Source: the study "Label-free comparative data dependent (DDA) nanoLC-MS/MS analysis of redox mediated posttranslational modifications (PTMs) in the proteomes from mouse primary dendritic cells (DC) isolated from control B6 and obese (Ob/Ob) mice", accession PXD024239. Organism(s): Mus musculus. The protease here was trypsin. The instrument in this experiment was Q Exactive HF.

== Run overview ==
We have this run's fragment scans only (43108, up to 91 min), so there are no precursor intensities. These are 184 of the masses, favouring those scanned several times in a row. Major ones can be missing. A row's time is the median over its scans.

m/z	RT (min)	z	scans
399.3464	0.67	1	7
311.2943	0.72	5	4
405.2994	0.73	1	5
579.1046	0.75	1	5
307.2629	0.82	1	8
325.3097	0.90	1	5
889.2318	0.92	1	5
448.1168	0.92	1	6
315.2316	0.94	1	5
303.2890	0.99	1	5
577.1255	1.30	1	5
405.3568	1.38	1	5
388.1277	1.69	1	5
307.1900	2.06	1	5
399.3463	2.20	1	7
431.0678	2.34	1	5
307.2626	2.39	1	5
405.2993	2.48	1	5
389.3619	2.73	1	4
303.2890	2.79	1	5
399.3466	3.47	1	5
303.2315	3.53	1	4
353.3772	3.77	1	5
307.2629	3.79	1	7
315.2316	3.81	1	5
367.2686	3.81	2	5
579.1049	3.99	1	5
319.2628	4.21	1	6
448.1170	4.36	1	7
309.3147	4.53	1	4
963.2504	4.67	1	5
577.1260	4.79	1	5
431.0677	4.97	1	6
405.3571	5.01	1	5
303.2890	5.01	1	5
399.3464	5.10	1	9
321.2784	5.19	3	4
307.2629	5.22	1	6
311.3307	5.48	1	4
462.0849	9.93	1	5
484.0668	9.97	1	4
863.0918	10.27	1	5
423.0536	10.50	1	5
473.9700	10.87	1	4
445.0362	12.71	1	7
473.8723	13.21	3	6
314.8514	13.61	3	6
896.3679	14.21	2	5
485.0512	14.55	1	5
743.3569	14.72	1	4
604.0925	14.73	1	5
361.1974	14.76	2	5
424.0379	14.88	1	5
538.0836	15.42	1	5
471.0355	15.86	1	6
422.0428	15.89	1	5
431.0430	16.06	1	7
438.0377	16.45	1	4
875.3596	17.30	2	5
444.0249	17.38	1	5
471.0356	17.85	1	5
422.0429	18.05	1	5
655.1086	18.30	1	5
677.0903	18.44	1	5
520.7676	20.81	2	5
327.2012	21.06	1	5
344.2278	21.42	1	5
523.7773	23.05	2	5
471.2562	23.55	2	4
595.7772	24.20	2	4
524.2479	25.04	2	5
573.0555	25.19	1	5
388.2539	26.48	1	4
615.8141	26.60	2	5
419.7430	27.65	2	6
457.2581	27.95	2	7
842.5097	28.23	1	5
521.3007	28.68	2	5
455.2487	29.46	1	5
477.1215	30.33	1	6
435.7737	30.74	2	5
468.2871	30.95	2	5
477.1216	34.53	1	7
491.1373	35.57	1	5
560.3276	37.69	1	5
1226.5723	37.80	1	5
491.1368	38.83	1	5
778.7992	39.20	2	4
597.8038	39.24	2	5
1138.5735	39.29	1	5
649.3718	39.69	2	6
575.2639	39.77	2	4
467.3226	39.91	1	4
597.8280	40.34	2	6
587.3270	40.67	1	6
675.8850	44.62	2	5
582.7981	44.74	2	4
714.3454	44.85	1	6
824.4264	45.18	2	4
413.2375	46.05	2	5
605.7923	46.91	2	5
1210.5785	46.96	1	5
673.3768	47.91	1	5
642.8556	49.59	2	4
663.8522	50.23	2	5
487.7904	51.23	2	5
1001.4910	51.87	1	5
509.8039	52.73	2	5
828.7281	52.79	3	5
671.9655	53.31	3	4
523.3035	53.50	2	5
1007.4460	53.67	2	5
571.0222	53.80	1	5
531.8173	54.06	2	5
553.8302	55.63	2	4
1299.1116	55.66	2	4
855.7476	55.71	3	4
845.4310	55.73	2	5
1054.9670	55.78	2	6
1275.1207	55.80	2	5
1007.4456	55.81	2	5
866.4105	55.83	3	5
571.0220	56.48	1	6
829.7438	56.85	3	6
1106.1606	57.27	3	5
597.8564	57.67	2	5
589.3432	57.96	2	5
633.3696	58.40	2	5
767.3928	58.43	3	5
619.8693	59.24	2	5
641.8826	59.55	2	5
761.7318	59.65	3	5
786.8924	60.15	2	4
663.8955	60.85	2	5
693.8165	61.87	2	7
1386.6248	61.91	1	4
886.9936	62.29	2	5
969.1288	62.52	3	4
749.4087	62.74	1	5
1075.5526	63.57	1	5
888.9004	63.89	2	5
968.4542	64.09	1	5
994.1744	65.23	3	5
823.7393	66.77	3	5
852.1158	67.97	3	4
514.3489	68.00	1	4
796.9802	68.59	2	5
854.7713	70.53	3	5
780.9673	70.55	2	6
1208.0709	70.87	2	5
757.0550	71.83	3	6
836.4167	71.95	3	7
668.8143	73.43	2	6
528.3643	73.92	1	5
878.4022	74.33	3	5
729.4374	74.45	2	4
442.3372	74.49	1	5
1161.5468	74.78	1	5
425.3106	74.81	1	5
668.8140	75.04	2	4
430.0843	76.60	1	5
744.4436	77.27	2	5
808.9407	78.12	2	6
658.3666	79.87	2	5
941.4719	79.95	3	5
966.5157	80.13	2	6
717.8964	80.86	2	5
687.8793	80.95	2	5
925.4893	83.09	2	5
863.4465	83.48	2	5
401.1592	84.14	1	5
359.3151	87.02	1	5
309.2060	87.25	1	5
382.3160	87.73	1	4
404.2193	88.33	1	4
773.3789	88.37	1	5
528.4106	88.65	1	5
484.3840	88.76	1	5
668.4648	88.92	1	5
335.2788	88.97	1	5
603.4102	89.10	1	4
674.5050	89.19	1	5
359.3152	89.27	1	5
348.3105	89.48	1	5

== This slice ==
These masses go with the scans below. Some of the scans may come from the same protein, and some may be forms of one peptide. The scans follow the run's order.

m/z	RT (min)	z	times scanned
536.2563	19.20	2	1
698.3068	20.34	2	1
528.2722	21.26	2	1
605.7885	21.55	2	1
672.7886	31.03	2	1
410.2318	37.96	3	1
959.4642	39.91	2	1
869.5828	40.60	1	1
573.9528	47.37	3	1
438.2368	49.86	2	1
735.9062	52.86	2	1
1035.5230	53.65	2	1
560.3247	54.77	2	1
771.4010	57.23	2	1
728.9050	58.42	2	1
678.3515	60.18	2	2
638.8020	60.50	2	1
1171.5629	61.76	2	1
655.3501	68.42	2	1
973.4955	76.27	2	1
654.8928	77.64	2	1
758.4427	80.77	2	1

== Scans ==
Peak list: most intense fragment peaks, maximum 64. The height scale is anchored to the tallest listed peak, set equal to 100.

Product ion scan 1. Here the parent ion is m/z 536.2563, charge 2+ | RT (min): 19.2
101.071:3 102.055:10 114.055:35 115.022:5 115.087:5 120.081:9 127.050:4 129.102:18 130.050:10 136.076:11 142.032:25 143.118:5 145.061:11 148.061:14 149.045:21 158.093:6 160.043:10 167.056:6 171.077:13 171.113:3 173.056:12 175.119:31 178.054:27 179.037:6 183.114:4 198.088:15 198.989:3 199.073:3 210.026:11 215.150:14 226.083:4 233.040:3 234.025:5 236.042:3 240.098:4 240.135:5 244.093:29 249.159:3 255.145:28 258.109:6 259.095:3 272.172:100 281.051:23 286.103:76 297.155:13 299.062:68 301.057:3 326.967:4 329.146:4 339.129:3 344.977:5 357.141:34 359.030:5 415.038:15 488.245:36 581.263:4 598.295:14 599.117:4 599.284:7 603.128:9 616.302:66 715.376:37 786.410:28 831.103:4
Assignments:
- 175.119: y1
- 272.172: y2
- 488.245: y4
- 616.302: y5
- 715.376: y6
- 786.410: y7
- 114.055: b1
- 171.077: b2
- 286.103: b3
- 357.141: b4
- 158.093: y1-NH3
- 255.145: y2-NH3
- 598.295: y5-H2O
- 599.284: y5-NH3
- 339.129: b4-H2O
- 258.109: a3
- 329.146: a4
- 143.118: internal AV-CO
- 145.061: internal GD-CO
- 171.113: internal AV
- 173.056: internal GD
- 244.093: internal GDA
- 101.071: immonium Q
- 102.055: immonium E
Peptide call: [Acetyl]-AGDAVQSEPR
ID confidence: firm
Source protein: Serine/threonine-protein kinase N1 (Pkn1, P70268)

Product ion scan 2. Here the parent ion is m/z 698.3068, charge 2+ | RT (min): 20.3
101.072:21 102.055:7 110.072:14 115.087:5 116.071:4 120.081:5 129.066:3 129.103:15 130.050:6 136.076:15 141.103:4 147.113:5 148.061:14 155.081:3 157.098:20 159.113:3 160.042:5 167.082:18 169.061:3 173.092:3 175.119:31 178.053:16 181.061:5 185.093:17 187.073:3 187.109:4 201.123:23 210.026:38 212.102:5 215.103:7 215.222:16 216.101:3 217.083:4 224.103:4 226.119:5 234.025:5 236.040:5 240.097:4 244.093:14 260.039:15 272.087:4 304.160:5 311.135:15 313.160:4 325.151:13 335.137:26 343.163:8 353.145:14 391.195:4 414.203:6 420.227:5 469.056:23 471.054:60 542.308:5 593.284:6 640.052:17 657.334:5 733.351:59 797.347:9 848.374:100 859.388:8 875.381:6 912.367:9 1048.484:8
Assignments:
- 175.119: y1
- 304.160: y2
- 391.195: y3
- 593.284: y5
- 797.347: y7
- 912.367: y8
- 187.073: b2
- 733.351: y7-CH4SO
- 848.374: y8-CH4SO
- 169.061: b2-H2O
- 353.145: b4-H2O
- 102.055: a1
Peptide call: EGPSIDGM[Oxidation]TTSER
ID confidence: good
Source protein: Symplekin (Sympk, Q80X82)

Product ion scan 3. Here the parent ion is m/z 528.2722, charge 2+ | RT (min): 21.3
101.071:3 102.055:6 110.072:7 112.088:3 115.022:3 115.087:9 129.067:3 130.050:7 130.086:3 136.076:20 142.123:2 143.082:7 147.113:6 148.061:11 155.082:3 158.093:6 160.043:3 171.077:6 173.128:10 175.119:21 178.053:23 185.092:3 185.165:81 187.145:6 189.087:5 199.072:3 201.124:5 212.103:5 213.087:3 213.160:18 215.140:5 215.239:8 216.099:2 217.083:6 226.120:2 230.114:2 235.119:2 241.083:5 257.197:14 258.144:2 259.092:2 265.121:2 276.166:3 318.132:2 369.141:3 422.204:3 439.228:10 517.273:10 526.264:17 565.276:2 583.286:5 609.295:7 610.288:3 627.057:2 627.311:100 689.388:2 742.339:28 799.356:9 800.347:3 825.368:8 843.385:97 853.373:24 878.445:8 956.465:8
Assignments:
- 175.119: y1
- 276.166: y2
- 439.228: y3
- 526.264: y4
- 627.311: y5
- 742.339: y6
- 843.385: y7
- 956.465: y8
- 213.160: b2
- 158.093: y1-NH3
- 422.204: y3-NH3
- 609.295: y5-H2O
- 610.288: y5-NH3
- 825.368: y7-H2O
- 185.165: a2
- 171.077: internal TS-H2O
- 187.145: internal LT-CO
- 189.087: internal TS
- 199.072: internal TD-H2O
- 215.140: internal LT
- 217.083: internal TD
- 318.132: internal TDT
- 112.088: immonium R-NH3
- 136.076: immonium Y
Peptide call: VLTDTSYTR
ID confidence: firm
Source protein: Serine/threonine-protein kinase N1 (Pkn1, P70268)

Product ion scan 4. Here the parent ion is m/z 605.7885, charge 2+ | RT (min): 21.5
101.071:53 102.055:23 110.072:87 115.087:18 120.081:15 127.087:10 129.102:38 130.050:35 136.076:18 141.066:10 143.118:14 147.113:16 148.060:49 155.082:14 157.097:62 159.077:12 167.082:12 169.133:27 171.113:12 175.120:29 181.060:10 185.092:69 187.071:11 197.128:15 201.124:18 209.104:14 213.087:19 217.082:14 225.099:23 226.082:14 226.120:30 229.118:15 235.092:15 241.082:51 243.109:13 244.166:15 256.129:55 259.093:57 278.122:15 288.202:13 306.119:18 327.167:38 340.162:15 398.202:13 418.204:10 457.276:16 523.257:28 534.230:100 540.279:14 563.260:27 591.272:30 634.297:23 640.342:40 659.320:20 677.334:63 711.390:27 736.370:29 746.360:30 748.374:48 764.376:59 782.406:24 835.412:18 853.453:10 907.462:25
Assignments:
- 148.060: y1
- 185.092: b2
- 540.279: b5
- 764.376: b7
- 835.412: b8
- 418.204: b8++
- 130.050: y1-H2O
- 259.093: y2-H2O
- 167.082: b2-H2O
- 523.257: b5-NH3
- 746.360: b7-H2O
- 157.097: a2
- 736.370: a7
- 340.162: internal PQN
- 677.334: internal PQNLSH
- 101.071: immonium Q
- 102.055: immonium E
- 110.072: immonium H
Peptide call: SPQNLSHAVEE
ID confidence: firm
Source protein: Symplekin (Sympk, Q80X82)

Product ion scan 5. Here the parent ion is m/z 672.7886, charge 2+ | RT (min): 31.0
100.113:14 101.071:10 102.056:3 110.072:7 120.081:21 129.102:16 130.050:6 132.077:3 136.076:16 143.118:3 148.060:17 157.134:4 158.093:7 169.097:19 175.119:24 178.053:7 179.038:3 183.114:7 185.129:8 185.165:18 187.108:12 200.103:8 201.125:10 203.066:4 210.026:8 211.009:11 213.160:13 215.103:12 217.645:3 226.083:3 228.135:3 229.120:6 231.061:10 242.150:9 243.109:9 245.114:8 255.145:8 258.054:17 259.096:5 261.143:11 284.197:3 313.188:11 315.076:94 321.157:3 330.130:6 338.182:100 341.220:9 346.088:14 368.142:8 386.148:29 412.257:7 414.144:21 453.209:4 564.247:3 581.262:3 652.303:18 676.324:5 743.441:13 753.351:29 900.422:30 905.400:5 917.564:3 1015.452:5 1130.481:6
Assignments:
- 175.119: y1
- 338.182: y2
- 453.209: y3
- 581.262: y4
- 652.303: y5
- 753.351: y6
- 900.422: y7
- 1015.452: y8
- 1130.481: y9
- 215.103: b2
- 330.130: b3
- 158.093: y1-NH3
- 321.157: y2-NH3
- 564.247: y4-NH3
- 187.108: a2
- 346.088: internal DDD
- 101.071: immonium Q
- 120.081: immonium F
- 136.076: immonium Y
Peptide call: VDDDFTAQDYR
ID confidence: firm
Source protein: Cytokine receptor-like factor 3 (Crlf3, Q9Z2L7)

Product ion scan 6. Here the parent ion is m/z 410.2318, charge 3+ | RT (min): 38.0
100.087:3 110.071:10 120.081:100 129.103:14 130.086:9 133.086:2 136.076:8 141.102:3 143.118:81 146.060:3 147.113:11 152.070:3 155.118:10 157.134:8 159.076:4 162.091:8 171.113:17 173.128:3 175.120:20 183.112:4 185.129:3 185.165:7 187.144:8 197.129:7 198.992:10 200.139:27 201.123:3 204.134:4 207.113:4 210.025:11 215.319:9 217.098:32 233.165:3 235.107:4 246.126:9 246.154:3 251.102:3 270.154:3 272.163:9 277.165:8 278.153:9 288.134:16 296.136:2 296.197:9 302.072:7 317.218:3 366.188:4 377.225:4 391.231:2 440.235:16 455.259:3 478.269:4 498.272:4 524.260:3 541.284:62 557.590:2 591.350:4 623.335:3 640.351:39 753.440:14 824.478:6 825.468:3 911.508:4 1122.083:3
Assignments:
- 175.120: y1
- 246.154: y2
- 440.235: y4
- 541.284: y5
- 640.351: y6
- 753.440: y7
- 377.225: y7++
- 824.478: y8
- 911.508: y9
- 171.113: b2
- 366.188: y3-NH3
- 524.260: y5-NH3
- 623.335: y6-NH3
- 143.118: a2
- 157.134: internal AL-CO
- 159.076: internal SA
- 173.128: internal VT-CO
- 183.112: internal VT-H2O
- 185.129: internal AL
- 201.123: internal VT
- 207.113: internal FS-CO
- 217.098: internal FS-H2O
- 235.107: internal FS
- 272.163: internal SAL
- 296.136: internal TGH
- 110.071: immonium H
- 120.081: immonium F
Peptide call: AVFSALVTGHAR
ID confidence: firm
Source protein: Leucine-rich PPR motif-containing protein, mitochondrial (Lrpprc, Q6PB66)

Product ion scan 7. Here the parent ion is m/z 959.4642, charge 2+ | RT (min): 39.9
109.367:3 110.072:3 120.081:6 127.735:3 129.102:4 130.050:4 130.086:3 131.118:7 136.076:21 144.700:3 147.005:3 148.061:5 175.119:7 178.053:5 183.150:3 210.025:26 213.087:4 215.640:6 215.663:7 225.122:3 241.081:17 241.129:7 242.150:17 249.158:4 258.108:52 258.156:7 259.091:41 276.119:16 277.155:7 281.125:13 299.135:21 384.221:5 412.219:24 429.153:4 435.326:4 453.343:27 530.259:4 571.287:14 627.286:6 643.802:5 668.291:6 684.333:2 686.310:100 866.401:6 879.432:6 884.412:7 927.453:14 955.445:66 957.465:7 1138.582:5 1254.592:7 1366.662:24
Assignments:
- 148.061: y1
- 276.119: y2
- 258.156: b2
- 571.287: b5
- 686.310: b6
- 884.412: b8
- 955.445: b9
- 627.286: b12++
- 1366.662: b13
- 130.050: y1-H2O
- 258.108: y2-H2O
- 259.091: y2-NH3
- 241.129: b2-NH3
- 866.401: b8-H2O
- 927.453: a9
- 213.087: internal DP
- 242.150: internal IQ
- 249.158: internal LY-CO
- 277.155: internal LY
- 281.125: internal PSN-H2O
- 299.135: internal PSN
- 412.219: internal PSNL
- 136.076: immonium Y
Peptide call: TRPTDDPTAPSNLYIQE
ID confidence: firm
Source protein: Mitogen-activated protein kinase kinase kinase kinase 1 (Map4k1, P70218)

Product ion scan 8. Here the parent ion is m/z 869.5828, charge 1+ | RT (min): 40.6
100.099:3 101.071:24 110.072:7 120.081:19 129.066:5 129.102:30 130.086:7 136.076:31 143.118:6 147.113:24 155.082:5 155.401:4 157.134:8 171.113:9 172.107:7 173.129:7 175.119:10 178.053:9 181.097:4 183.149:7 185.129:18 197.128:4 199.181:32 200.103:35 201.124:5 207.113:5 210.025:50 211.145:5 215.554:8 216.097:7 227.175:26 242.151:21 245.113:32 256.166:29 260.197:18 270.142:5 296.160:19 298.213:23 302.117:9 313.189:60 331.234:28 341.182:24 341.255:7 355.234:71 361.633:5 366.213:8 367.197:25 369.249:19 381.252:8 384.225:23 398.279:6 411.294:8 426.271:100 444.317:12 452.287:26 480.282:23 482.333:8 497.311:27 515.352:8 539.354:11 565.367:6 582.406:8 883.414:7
Assignments:
- 147.113: y1
- 260.197: y2
- 331.234: y3
- 444.317: y4
- 515.352: y5
- 227.175: b2
- 355.234: b3
- 426.271: b4
- 539.354: b5
- 129.102: y1-H2O
- 199.181: a2
- 398.279: a4
- 256.166: internal ALA
- 298.213: internal LAL
- 313.189: internal IQA
- 369.249: internal ALAL
- 384.225: internal QALA
- 101.071: immonium Q
Peptide call: LIQALALK
ID confidence: firm
Source protein: Leucine-rich PPR motif-containing protein, mitochondrial (Lrpprc, Q6PB66)

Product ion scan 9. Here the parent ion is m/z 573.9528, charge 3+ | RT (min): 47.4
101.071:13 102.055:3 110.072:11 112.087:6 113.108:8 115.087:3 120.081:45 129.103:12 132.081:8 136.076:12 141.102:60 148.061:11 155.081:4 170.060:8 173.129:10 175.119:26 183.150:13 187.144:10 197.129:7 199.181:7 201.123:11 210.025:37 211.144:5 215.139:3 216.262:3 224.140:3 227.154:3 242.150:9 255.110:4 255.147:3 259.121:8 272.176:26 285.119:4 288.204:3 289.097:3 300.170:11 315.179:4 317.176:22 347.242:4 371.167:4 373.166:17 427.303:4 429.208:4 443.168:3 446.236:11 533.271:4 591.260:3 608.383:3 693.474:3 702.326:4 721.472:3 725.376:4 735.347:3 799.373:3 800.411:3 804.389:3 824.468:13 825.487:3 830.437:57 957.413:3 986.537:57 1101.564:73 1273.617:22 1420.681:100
Assignments:
- 175.119: y1
- 446.236: y4
- 533.271: y5
- 830.437: y8
- 986.537: y9
- 1101.564: y10
- 1273.617: y12
- 1420.681: y13
- 300.170: b2
- 429.208: y4-NH3
- 702.326: y13-NH3++
- 272.176: a2
- 173.129: internal SL-CO
- 201.123: internal SL
- 112.087: immonium R-NH3
- 120.081: immonium F
Peptide call: LWFGDDRPSLSPSSR
ID confidence: firm
Source protein: Leucine-rich PPR motif-containing protein, mitochondrial (Lrpprc, Q6PB66)

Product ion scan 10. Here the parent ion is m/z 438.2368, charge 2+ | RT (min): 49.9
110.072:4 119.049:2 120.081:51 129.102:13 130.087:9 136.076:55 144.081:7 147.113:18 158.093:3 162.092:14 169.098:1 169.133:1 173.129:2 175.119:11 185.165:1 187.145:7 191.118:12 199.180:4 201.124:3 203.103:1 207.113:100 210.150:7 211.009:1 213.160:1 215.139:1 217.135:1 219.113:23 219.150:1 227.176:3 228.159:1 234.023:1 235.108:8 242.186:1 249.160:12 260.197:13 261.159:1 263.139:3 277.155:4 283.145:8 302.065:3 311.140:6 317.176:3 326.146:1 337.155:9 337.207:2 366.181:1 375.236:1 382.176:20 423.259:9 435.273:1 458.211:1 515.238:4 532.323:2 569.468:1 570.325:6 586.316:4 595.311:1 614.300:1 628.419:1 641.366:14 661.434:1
Assignments:
- 147.113: y1
- 260.197: y2
- 423.259: y3
- 570.325: y4
- 641.366: y5
- 235.108: b2
- 129.102: y1-H2O
- 130.087: y1-NH3
- 242.186: y2-H2O
- 277.155: y4-NH3++
- 207.113: a2
- 191.118: internal FA-CO
- 219.113: internal FA
- 283.145: internal FY-CO
- 311.140: internal FY
- 366.181: internal FAF
- 382.176: internal AFY
- 120.081: immonium F
- 136.076: immonium Y
Peptide call: SFAFYIK
ID confidence: firm
Source protein: Leucine-rich PPR motif-containing protein, mitochondrial (Lrpprc, Q6PB66)

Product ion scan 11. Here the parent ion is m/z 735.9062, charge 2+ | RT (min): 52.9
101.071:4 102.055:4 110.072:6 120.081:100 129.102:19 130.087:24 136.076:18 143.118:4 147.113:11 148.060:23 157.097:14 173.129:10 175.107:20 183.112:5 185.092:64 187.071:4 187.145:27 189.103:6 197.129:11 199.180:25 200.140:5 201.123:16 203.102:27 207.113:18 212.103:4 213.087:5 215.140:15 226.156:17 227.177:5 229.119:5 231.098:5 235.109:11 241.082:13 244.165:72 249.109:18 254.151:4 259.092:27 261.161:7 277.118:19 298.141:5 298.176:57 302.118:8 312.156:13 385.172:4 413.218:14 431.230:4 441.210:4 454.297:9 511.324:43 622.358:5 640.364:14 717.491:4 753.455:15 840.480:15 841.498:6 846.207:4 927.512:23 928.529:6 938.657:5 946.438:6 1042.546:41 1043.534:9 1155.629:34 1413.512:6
Assignments:
- 147.113: y1
- 244.165: y2
- 454.297: y4
- 511.324: y5
- 640.364: y6
- 753.455: y7
- 840.480: y8
- 927.512: y9
- 1042.546: y10
- 1155.629: y11
- 203.102: b2
- 129.102: y1-H2O
- 130.087: y1-NH3
- 226.156: y2-H2O
- 622.358: y6-H2O
- 185.092: b2-H2O
- 298.176: b3-H2O
- 175.107: a2
- 173.129: internal SL-CO
- 183.112: internal SL-H2O
- 187.071: internal EG
- 187.145: internal TL-CO
- 197.129: internal TL-H2O
- 199.180: internal LL-CO
- 201.123: internal SL
- 215.140: internal TL
- 227.177: internal LL
- 229.119: internal LD
- 102.055: immonium E
Peptide call: TTLLDSSLEGPLPK
ID confidence: firm
Source protein: Symplekin (Sympk, Q80X82)

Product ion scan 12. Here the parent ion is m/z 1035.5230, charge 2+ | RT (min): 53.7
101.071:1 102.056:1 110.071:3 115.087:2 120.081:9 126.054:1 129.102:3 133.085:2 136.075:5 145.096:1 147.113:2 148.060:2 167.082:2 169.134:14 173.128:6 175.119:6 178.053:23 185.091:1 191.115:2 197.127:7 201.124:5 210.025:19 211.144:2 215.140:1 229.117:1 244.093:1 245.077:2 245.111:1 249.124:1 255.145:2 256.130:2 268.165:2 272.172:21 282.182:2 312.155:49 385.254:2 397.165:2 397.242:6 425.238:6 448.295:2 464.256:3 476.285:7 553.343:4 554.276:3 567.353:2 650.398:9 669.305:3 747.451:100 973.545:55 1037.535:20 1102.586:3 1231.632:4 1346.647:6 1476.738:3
Assignments:
- 175.119: y1
- 272.172: y2
- 385.254: y3
- 553.343: y5
- 650.398: y6
- 747.451: y7
- 973.545: y9
- 1102.586: y10
- 1231.632: y11
- 1346.647: y12
- 268.165: b3
- 255.145: y2-NH3
- 464.256: b5-H2O
- 169.134: internal PV-CO
- 197.127: internal PV
- 201.124: internal DI-CO
- 211.144: internal LP
- 229.117: internal DI
- 245.077: internal ED
- 282.182: internal PAI
- 312.155: internal PVD
- 425.238: internal LPVD
- 476.285: internal PPPAI
- 669.305: internal PVDIED
- 102.056: immonium E
Peptide call: GLPVDIEDEEPEPPPAIPR
ID confidence: firm
Source protein: Mitogen-activated protein kinase kinase kinase kinase 1 (Map4k1, P70218)

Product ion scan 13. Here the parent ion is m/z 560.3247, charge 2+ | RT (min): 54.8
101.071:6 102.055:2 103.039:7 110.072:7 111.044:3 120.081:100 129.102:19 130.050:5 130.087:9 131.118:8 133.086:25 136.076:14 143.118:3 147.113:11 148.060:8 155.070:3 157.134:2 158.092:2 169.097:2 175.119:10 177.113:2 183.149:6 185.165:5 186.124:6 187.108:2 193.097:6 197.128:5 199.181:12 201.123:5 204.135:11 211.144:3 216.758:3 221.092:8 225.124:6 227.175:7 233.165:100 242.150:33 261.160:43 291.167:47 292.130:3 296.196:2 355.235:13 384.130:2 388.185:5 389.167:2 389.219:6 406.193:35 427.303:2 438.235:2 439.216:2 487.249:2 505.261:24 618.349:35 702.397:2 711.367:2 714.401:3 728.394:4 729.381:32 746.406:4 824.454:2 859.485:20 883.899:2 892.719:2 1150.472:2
Assignments:
- 147.113: y1
- 204.135: y2
- 291.167: y3
- 406.193: y4
- 505.261: y5
- 618.349: y6
- 746.406: y7
- 859.485: y8
- 261.160: b2
- 129.102: y1-H2O
- 130.087: y1-NH3
- 186.124: y2-H2O
- 187.108: y2-NH3
- 388.185: y4-H2O
- 389.167: y4-NH3
- 487.249: y5-H2O
- 728.394: y7-H2O
- 729.381: y7-NH3
- 233.165: a2
- 242.150: internal LQ
- 355.235: internal LQL
- 389.219: internal FLQ
- 101.071: immonium Q
- 120.081: immonium F
Peptide call: LFLQLVDSGK
ID confidence: firm
Source protein: Leucine-rich PPR motif-containing protein, mitochondrial (Lrpprc, Q6PB66)

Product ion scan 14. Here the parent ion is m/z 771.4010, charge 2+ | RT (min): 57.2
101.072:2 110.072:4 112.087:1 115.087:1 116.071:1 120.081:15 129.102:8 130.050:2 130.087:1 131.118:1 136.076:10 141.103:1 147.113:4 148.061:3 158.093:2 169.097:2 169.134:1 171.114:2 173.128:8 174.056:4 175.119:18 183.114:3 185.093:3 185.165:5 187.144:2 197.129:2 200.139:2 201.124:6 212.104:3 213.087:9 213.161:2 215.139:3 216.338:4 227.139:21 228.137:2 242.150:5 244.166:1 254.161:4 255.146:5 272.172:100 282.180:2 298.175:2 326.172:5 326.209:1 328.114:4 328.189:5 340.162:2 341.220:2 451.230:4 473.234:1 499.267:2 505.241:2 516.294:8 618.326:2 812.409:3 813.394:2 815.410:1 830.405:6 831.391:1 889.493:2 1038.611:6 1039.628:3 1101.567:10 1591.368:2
Assignments:
- 175.119: y1
- 272.172: y2
- 889.493: y7
- 1101.567: y9
- 227.139: b2
- 326.209: b3
- 158.093: y1-NH3
- 254.161: y2-H2O
- 255.146: y2-NH3
- 185.093: internal DP-CO
- 185.165: internal LV-CO
- 213.087: internal DP
- 213.161: internal LV
- 326.172: internal PDI
- 328.114: internal DPD
- 328.189: internal LVD
- 505.241: internal FNKD
- 112.087: immonium R-NH3
- 120.081: immonium F
Peptide call: [Acetyl]-ALVDPDIFNKDPR
ID confidence: tentative
Source protein: Mitogen-activated protein kinase kinase kinase kinase 1 (Map4k1, P70218), if the peptide is right

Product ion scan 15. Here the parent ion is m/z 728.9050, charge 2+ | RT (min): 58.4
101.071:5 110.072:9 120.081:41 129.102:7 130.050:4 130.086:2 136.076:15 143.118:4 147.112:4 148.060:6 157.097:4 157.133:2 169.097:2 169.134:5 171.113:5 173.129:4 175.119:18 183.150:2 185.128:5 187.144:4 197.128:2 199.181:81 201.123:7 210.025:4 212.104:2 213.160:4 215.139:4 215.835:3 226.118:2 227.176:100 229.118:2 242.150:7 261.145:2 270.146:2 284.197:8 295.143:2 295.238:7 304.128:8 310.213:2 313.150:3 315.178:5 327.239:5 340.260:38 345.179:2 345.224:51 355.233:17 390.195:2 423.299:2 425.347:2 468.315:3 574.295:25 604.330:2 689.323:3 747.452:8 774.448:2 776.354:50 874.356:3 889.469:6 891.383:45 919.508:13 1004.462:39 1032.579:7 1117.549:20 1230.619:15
Assignments:
- 175.119: y1
- 345.224: y3
- 574.295: y5
- 689.323: y6
- 776.354: y7
- 891.383: y8
- 1004.462: y9
- 1117.549: y10
- 227.176: b2
- 340.260: b3
- 874.356: y8-NH3
- 199.181: a2
- 143.118: internal GI-CO
- 171.113: internal GI
- 201.123: internal LD-CO
- 229.118: internal LD
Peptide call: IILLLDSDNDGIR
ID confidence: firm
Source protein: Symplekin (Sympk, Q80X82)

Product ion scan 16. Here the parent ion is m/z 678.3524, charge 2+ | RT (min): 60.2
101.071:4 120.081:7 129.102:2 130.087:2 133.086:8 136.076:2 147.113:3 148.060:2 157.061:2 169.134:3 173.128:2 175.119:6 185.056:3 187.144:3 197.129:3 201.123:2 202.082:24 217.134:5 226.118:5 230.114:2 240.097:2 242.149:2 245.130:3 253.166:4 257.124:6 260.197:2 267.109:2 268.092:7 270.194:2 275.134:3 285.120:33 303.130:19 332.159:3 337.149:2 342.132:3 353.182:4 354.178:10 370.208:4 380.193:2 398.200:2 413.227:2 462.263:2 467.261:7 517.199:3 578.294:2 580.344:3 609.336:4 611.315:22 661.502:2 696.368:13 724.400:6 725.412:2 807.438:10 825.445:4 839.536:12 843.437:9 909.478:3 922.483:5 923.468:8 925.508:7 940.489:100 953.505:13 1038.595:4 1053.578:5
Assignments:
- 175.119: y1
- 462.263: y4
- 609.336: y5
- 696.368: y6
- 843.437: y7
- 940.489: y8
- 1053.578: y9
- 202.082: b2
- 303.130: b3
- 270.194: y2-H2O
- 922.483: y8-H2O
- 923.468: y8-NH3
- 185.056: b2-NH3
- 285.120: b3-H2O
- 398.200: b4-H2O
- 275.134: a3
- 173.128: internal SL-CO
- 201.123: internal SL
- 217.134: internal PF-CO
- 245.130: internal PF
- 332.159: internal PFS
- 120.081: immonium F
Peptide call: SNTLPFSFSSLR
ID confidence: firm
Source protein: Leucine-rich PPR motif-containing protein, mitochondrial (Lrpprc, Q6PB66)

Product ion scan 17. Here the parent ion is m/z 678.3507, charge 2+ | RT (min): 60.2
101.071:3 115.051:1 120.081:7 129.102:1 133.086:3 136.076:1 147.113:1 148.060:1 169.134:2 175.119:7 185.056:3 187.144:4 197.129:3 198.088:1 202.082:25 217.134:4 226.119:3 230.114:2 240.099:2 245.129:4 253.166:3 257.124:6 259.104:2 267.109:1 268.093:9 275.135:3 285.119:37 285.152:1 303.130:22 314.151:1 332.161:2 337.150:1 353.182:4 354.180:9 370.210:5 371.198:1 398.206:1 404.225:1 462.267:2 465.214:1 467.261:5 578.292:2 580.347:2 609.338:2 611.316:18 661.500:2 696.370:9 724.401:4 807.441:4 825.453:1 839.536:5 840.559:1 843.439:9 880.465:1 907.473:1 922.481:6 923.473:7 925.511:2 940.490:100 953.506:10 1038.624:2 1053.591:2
The same precursor as scan 16 and at about the same time. Recurring here: that scan's b2, b3, y1, y4, y5, y6, y7 and y8.
Assignments:
- 175.119: y1
- 462.267: y4
- 609.338: y5
- 696.370: y6
- 843.439: y7
- 940.490: y8
- 202.082: b2
- 303.130: b3
- 922.481: y8-H2O
- 923.473: y8-NH3
- 185.056: b2-NH3
- 285.119: b3-H2O
- 398.206: b4-H2O
- 275.135: a3
- 217.134: internal PF-CO
- 245.129: internal PF
- 314.151: internal PFS-H2O
- 332.161: internal PFS
- 120.081: immonium F
Peptide call: SNTLPFSFSSLR
ID confidence: firm
Source protein: Leucine-rich PPR motif-containing protein, mitochondrial (Lrpprc, Q6PB66)

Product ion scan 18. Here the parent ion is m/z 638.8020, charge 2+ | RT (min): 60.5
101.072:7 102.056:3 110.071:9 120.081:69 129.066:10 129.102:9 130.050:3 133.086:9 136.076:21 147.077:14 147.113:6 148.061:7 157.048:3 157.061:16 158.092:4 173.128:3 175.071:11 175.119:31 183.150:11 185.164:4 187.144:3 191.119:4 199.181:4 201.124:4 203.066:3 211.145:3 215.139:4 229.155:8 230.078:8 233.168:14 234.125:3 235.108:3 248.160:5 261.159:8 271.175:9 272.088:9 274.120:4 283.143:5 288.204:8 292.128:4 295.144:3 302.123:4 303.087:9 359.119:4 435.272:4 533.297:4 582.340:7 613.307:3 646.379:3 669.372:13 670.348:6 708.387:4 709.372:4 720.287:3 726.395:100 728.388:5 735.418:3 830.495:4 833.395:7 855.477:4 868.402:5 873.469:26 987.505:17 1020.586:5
Assignments:
- 175.119: y1
- 288.204: y2
- 435.272: y3
- 582.340: y4
- 669.372: y5
- 726.395: y6
- 873.469: y7
- 987.505: y8
- 175.071: b2
- 158.092: y1-NH3
- 271.175: y2-NH3
- 708.387: y6-H2O
- 709.372: y6-NH3
- 157.061: b2-H2O
- 272.088: b3-H2O
- 147.077: a2
- 203.066: internal SD
- 230.078: internal DN
- 235.108: internal SF
- 261.159: internal FL
- 274.120: internal FGS-H2O
- 292.128: internal FGS
- 295.144: internal FF
- 120.081: immonium F
Peptide call: SSDNFGSFFLR
ID confidence: firm
Source protein: Leucine-rich PPR motif-containing protein, mitochondrial (Lrpprc, Q6PB66)

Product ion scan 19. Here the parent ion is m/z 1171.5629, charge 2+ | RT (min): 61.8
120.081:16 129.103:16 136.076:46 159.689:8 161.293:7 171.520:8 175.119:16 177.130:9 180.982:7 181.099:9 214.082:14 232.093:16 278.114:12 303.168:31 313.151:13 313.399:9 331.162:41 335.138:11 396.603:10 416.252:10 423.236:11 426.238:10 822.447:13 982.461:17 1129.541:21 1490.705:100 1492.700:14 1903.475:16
Assignments:
- 175.119: y1
- 423.236: y3
- 822.447: y7
- 982.461: y8
- 1129.541: y9
- 1490.705: y12
- 232.093: b3
- 331.162: b4
- 214.082: b3-H2O
- 313.151: b4-H2O
- 426.238: b5-H2O
- 303.168: a4
- 120.081: immonium F
- 136.076: immonium Y
Peptide call: SSGVLYSSAPTYFC[Carbamidomethyl]GQTLTFR
ID confidence: good
Source protein: Cytokine receptor-like factor 3 (Crlf3, Q9Z2L7)

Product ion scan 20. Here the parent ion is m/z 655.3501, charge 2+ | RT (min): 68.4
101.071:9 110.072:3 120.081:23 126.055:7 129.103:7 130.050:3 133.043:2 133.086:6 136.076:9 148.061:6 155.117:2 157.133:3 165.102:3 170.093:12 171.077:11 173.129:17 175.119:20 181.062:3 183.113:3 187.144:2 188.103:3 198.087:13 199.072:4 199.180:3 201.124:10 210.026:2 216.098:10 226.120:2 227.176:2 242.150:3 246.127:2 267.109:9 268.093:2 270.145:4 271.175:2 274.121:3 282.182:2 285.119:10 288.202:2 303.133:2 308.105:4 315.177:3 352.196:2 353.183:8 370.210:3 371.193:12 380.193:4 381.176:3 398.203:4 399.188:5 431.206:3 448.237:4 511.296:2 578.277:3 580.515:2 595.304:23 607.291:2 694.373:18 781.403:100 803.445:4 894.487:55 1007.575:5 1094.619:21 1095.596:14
Assignments:
- 175.119: y1
- 288.202: y2
- 448.237: y3
- 595.304: y4
- 694.373: y5
- 781.403: y6
- 894.487: y7
- 1007.575: y8
- 1094.619: y9
- 216.098: b2
- 303.133: b3
- 271.175: y2-NH3
- 431.206: y3-NH3
- 578.277: y4-NH3
- 198.087: b2-H2O
- 199.072: b2-NH3
- 285.119: b3-H2O
- 398.203: b4-H2O
- 399.188: b4-NH3
- 511.296: b5-H2O
- 101.071: a1
- 188.103: a2
- 173.129: internal SL-CO
- 183.113: internal SL-H2O
- 199.180: internal LL-CO
- 201.124: internal SL
- 227.176: internal LL
- 246.127: internal C[Carbamidomethyl]L-CO
- 274.121: internal C[Carbamidomethyl]L
- 308.105: internal FC[Carbamidomethyl]
- 120.081: immonium F
- 133.043: immonium C(cam)
Peptide call: QSSLLSVFC[Carbamidomethyl]LR
ID confidence: firm
Source protein: Leucine-rich PPR motif-containing protein, mitochondrial (Lrpprc, Q6PB66)

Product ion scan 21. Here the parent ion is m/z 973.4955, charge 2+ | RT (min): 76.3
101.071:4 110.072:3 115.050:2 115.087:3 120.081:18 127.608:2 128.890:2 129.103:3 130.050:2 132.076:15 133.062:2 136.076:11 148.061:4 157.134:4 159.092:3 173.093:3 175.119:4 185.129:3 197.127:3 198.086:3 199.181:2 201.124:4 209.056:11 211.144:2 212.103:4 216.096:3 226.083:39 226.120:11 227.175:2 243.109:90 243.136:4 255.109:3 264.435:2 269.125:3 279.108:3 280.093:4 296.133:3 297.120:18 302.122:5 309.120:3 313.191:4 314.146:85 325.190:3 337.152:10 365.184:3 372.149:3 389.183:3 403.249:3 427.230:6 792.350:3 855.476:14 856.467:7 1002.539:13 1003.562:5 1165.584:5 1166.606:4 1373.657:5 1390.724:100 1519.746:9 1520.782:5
Assignments:
- 175.119: y1
- 855.476: y7
- 1002.539: y8
- 1390.724: y11
- 1519.746: y12
- 243.109: b2
- 314.146: b3
- 427.230: b4
- 226.083: b2-NH3
- 296.133: b3-H2O
- 297.120: b3-NH3
- 157.134: internal AI-CO
- 185.129: internal AI
- 201.124: internal LS
- 226.120: internal PQ
- 243.136: internal IE
- 389.183: internal PQY
- 101.071: immonium Q
- 120.081: immonium F
- 136.076: immonium Y
Peptide call: NQAIEPQYFGLSYLFR
ID confidence: firm
Source protein: Leucine-rich PPR motif-containing protein, mitochondrial (Lrpprc, Q6PB66)

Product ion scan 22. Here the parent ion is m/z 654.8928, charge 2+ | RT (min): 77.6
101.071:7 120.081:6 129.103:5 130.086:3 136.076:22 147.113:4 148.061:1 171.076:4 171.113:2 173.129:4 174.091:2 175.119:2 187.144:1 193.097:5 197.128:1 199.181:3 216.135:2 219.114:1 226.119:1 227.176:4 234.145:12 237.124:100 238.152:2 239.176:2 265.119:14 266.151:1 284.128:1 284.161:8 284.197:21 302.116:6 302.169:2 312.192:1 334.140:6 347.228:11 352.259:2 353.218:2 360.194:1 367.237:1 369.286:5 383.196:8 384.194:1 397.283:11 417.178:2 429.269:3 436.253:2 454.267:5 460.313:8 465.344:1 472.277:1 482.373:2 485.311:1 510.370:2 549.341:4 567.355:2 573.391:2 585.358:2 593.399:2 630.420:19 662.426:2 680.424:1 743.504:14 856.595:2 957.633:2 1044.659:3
Assignments:
- 147.113: y1
- 234.145: y2
- 347.228: y3
- 460.313: y4
- 573.391: y5
- 630.420: y6
- 743.504: y7
- 856.595: y8
- 957.633: y9
- 1044.659: y10
- 265.119: b2
- 129.103: y1-H2O
- 130.086: y1-NH3
- 216.135: y2-H2O
- 334.140: b3-H2O
- 237.124: a2
- 171.113: internal IG
- 199.181: internal LI-CO
- 227.176: internal LI
- 284.161: internal STL-H2O
- 284.197: internal LIG
- 302.169: internal STL
- 397.283: internal LIGL
- 136.076: immonium Y
Peptide call: TYSTLIGLLLSK
ID confidence: firm
Source protein: Leucine-rich PPR motif-containing protein, mitochondrial (Lrpprc, Q6PB66)

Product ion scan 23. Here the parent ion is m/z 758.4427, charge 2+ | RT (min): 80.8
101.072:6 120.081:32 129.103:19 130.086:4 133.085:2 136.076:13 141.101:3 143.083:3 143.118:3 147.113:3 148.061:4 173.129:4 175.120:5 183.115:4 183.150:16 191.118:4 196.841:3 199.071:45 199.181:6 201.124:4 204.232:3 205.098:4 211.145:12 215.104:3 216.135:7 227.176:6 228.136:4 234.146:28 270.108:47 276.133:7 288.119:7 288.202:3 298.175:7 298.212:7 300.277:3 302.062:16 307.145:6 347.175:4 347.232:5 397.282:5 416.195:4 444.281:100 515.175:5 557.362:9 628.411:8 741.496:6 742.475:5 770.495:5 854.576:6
Assignments:
- 147.113: y1
- 234.146: y2
- 347.232: y3
- 444.281: y4
- 557.362: y5
- 628.411: y6
- 741.496: y7
- 854.576: y8
- 288.119: b3
- 129.103: y1-H2O
- 130.086: y1-NH3
- 216.135: y2-H2O
- 199.071: b2-H2O
- 270.108: b3-H2O
- 173.129: internal LS-CO
- 183.115: internal LS-H2O
- 183.150: internal LP-CO
- 199.181: internal LL-CO
- 201.124: internal LS
- 211.145: internal LP
- 227.176: internal LL
- 228.136: internal QV
- 276.133: internal FQ
- 298.175: internal PLS
- 298.212: internal LLA
- 347.175: internal AFQ
- 397.282: internal VLLA
- 101.072: immonium Q
- 120.081: immonium F
Peptide call: DTAFQVLLALPLSK
ID confidence: firm
Source protein: Leucine-rich PPR motif-containing protein, mitochondrial (Lrpprc, Q6PB66)

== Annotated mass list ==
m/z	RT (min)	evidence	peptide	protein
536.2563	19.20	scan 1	[Acetyl]-AGDAVQSEPR	Pkn1
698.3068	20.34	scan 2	EGPSIDGM[Oxidation]TTSER	Sympk
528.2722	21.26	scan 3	VLTDTSYTR	Pkn1
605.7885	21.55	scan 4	SPQNLSHAVEE	Sympk
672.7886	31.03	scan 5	VDDDFTAQDYR	Crlf3
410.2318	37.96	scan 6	AVFSALVTGHAR	Lrpprc
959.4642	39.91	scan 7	TRPTDDPTAPSNLYIQE	Map4k1
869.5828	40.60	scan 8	LIQALALK	Lrpprc
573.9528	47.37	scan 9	LWFGDDRPSLSPSSR	Lrpprc
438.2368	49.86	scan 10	SFAFYIK	Lrpprc
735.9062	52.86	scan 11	TTLLDSSLEGPLPK	Sympk
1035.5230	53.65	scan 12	GLPVDIEDEEPEPPPAIPR	Map4k1
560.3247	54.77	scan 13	LFLQLVDSGK	Lrpprc
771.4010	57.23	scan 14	[Acetyl]-ALVDPDIFNKDPR (uncertain)	Map4k1, if the peptide is right
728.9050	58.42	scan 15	IILLLDSDNDGIR	Sympk
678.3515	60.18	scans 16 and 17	SNTLPFSFSSLR	Lrpprc
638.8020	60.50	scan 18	SSDNFGSFFLR	Lrpprc
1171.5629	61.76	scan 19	SSGVLYSSAPTYFC[Carbamidomethyl]GQTLTFR	Crlf3
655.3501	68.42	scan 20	QSSLLSVFC[Carbamidomethyl]LR	Lrpprc
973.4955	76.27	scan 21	NQAIEPQYFGLSYLFR	Lrpprc
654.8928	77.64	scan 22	TYSTLIGLLLSK	Lrpprc
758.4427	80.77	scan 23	DTAFQVLLALPLSK	Lrpprc

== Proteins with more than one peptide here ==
- Scans 1 and 3: 2 peptides of Serine/threonine-protein kinase N1 (Pkn1, P70268). These scans cover residues 2-11 and 790-798 of its 946 residues.
- Scans 2, 4, 11 and 15: 4 peptides of Symplekin (Sympk, Q80X82). These scans cover residues 23-35, 168-180, 1233-1246 and 1260-1270 of its 1288 residues.
- Scans 5 and 19: 2 peptides of Cytokine receptor-like factor 3 (Crlf3, Q9Z2L7). These scans cover residues 202-212 and 300-320 of its 442 residues.
- Scans 6, 8, 9, 10, 13, 16, 17, 18, 20, 21, 22 and 23: 11 peptides of Leucine-rich PPR motif-containing protein, mitochondrial (Lrpprc, Q6PB66). These scans cover residues 232-243, 351-364, 367-377, 529-540, 1013-1027, 1068-1079, 1144-1151, 1206-1221, 1255-1264, 1281-1291 and 1376-1382 of its 1392 residues.
- Scans 7 and 12: 2 peptides of Mitogen-activated protein kinase kinase kinase kinase 1 (Map4k1, P70218). These scans cover residues 297-315 and 811-827 of its 827 residues. Scan 14 may belong here too.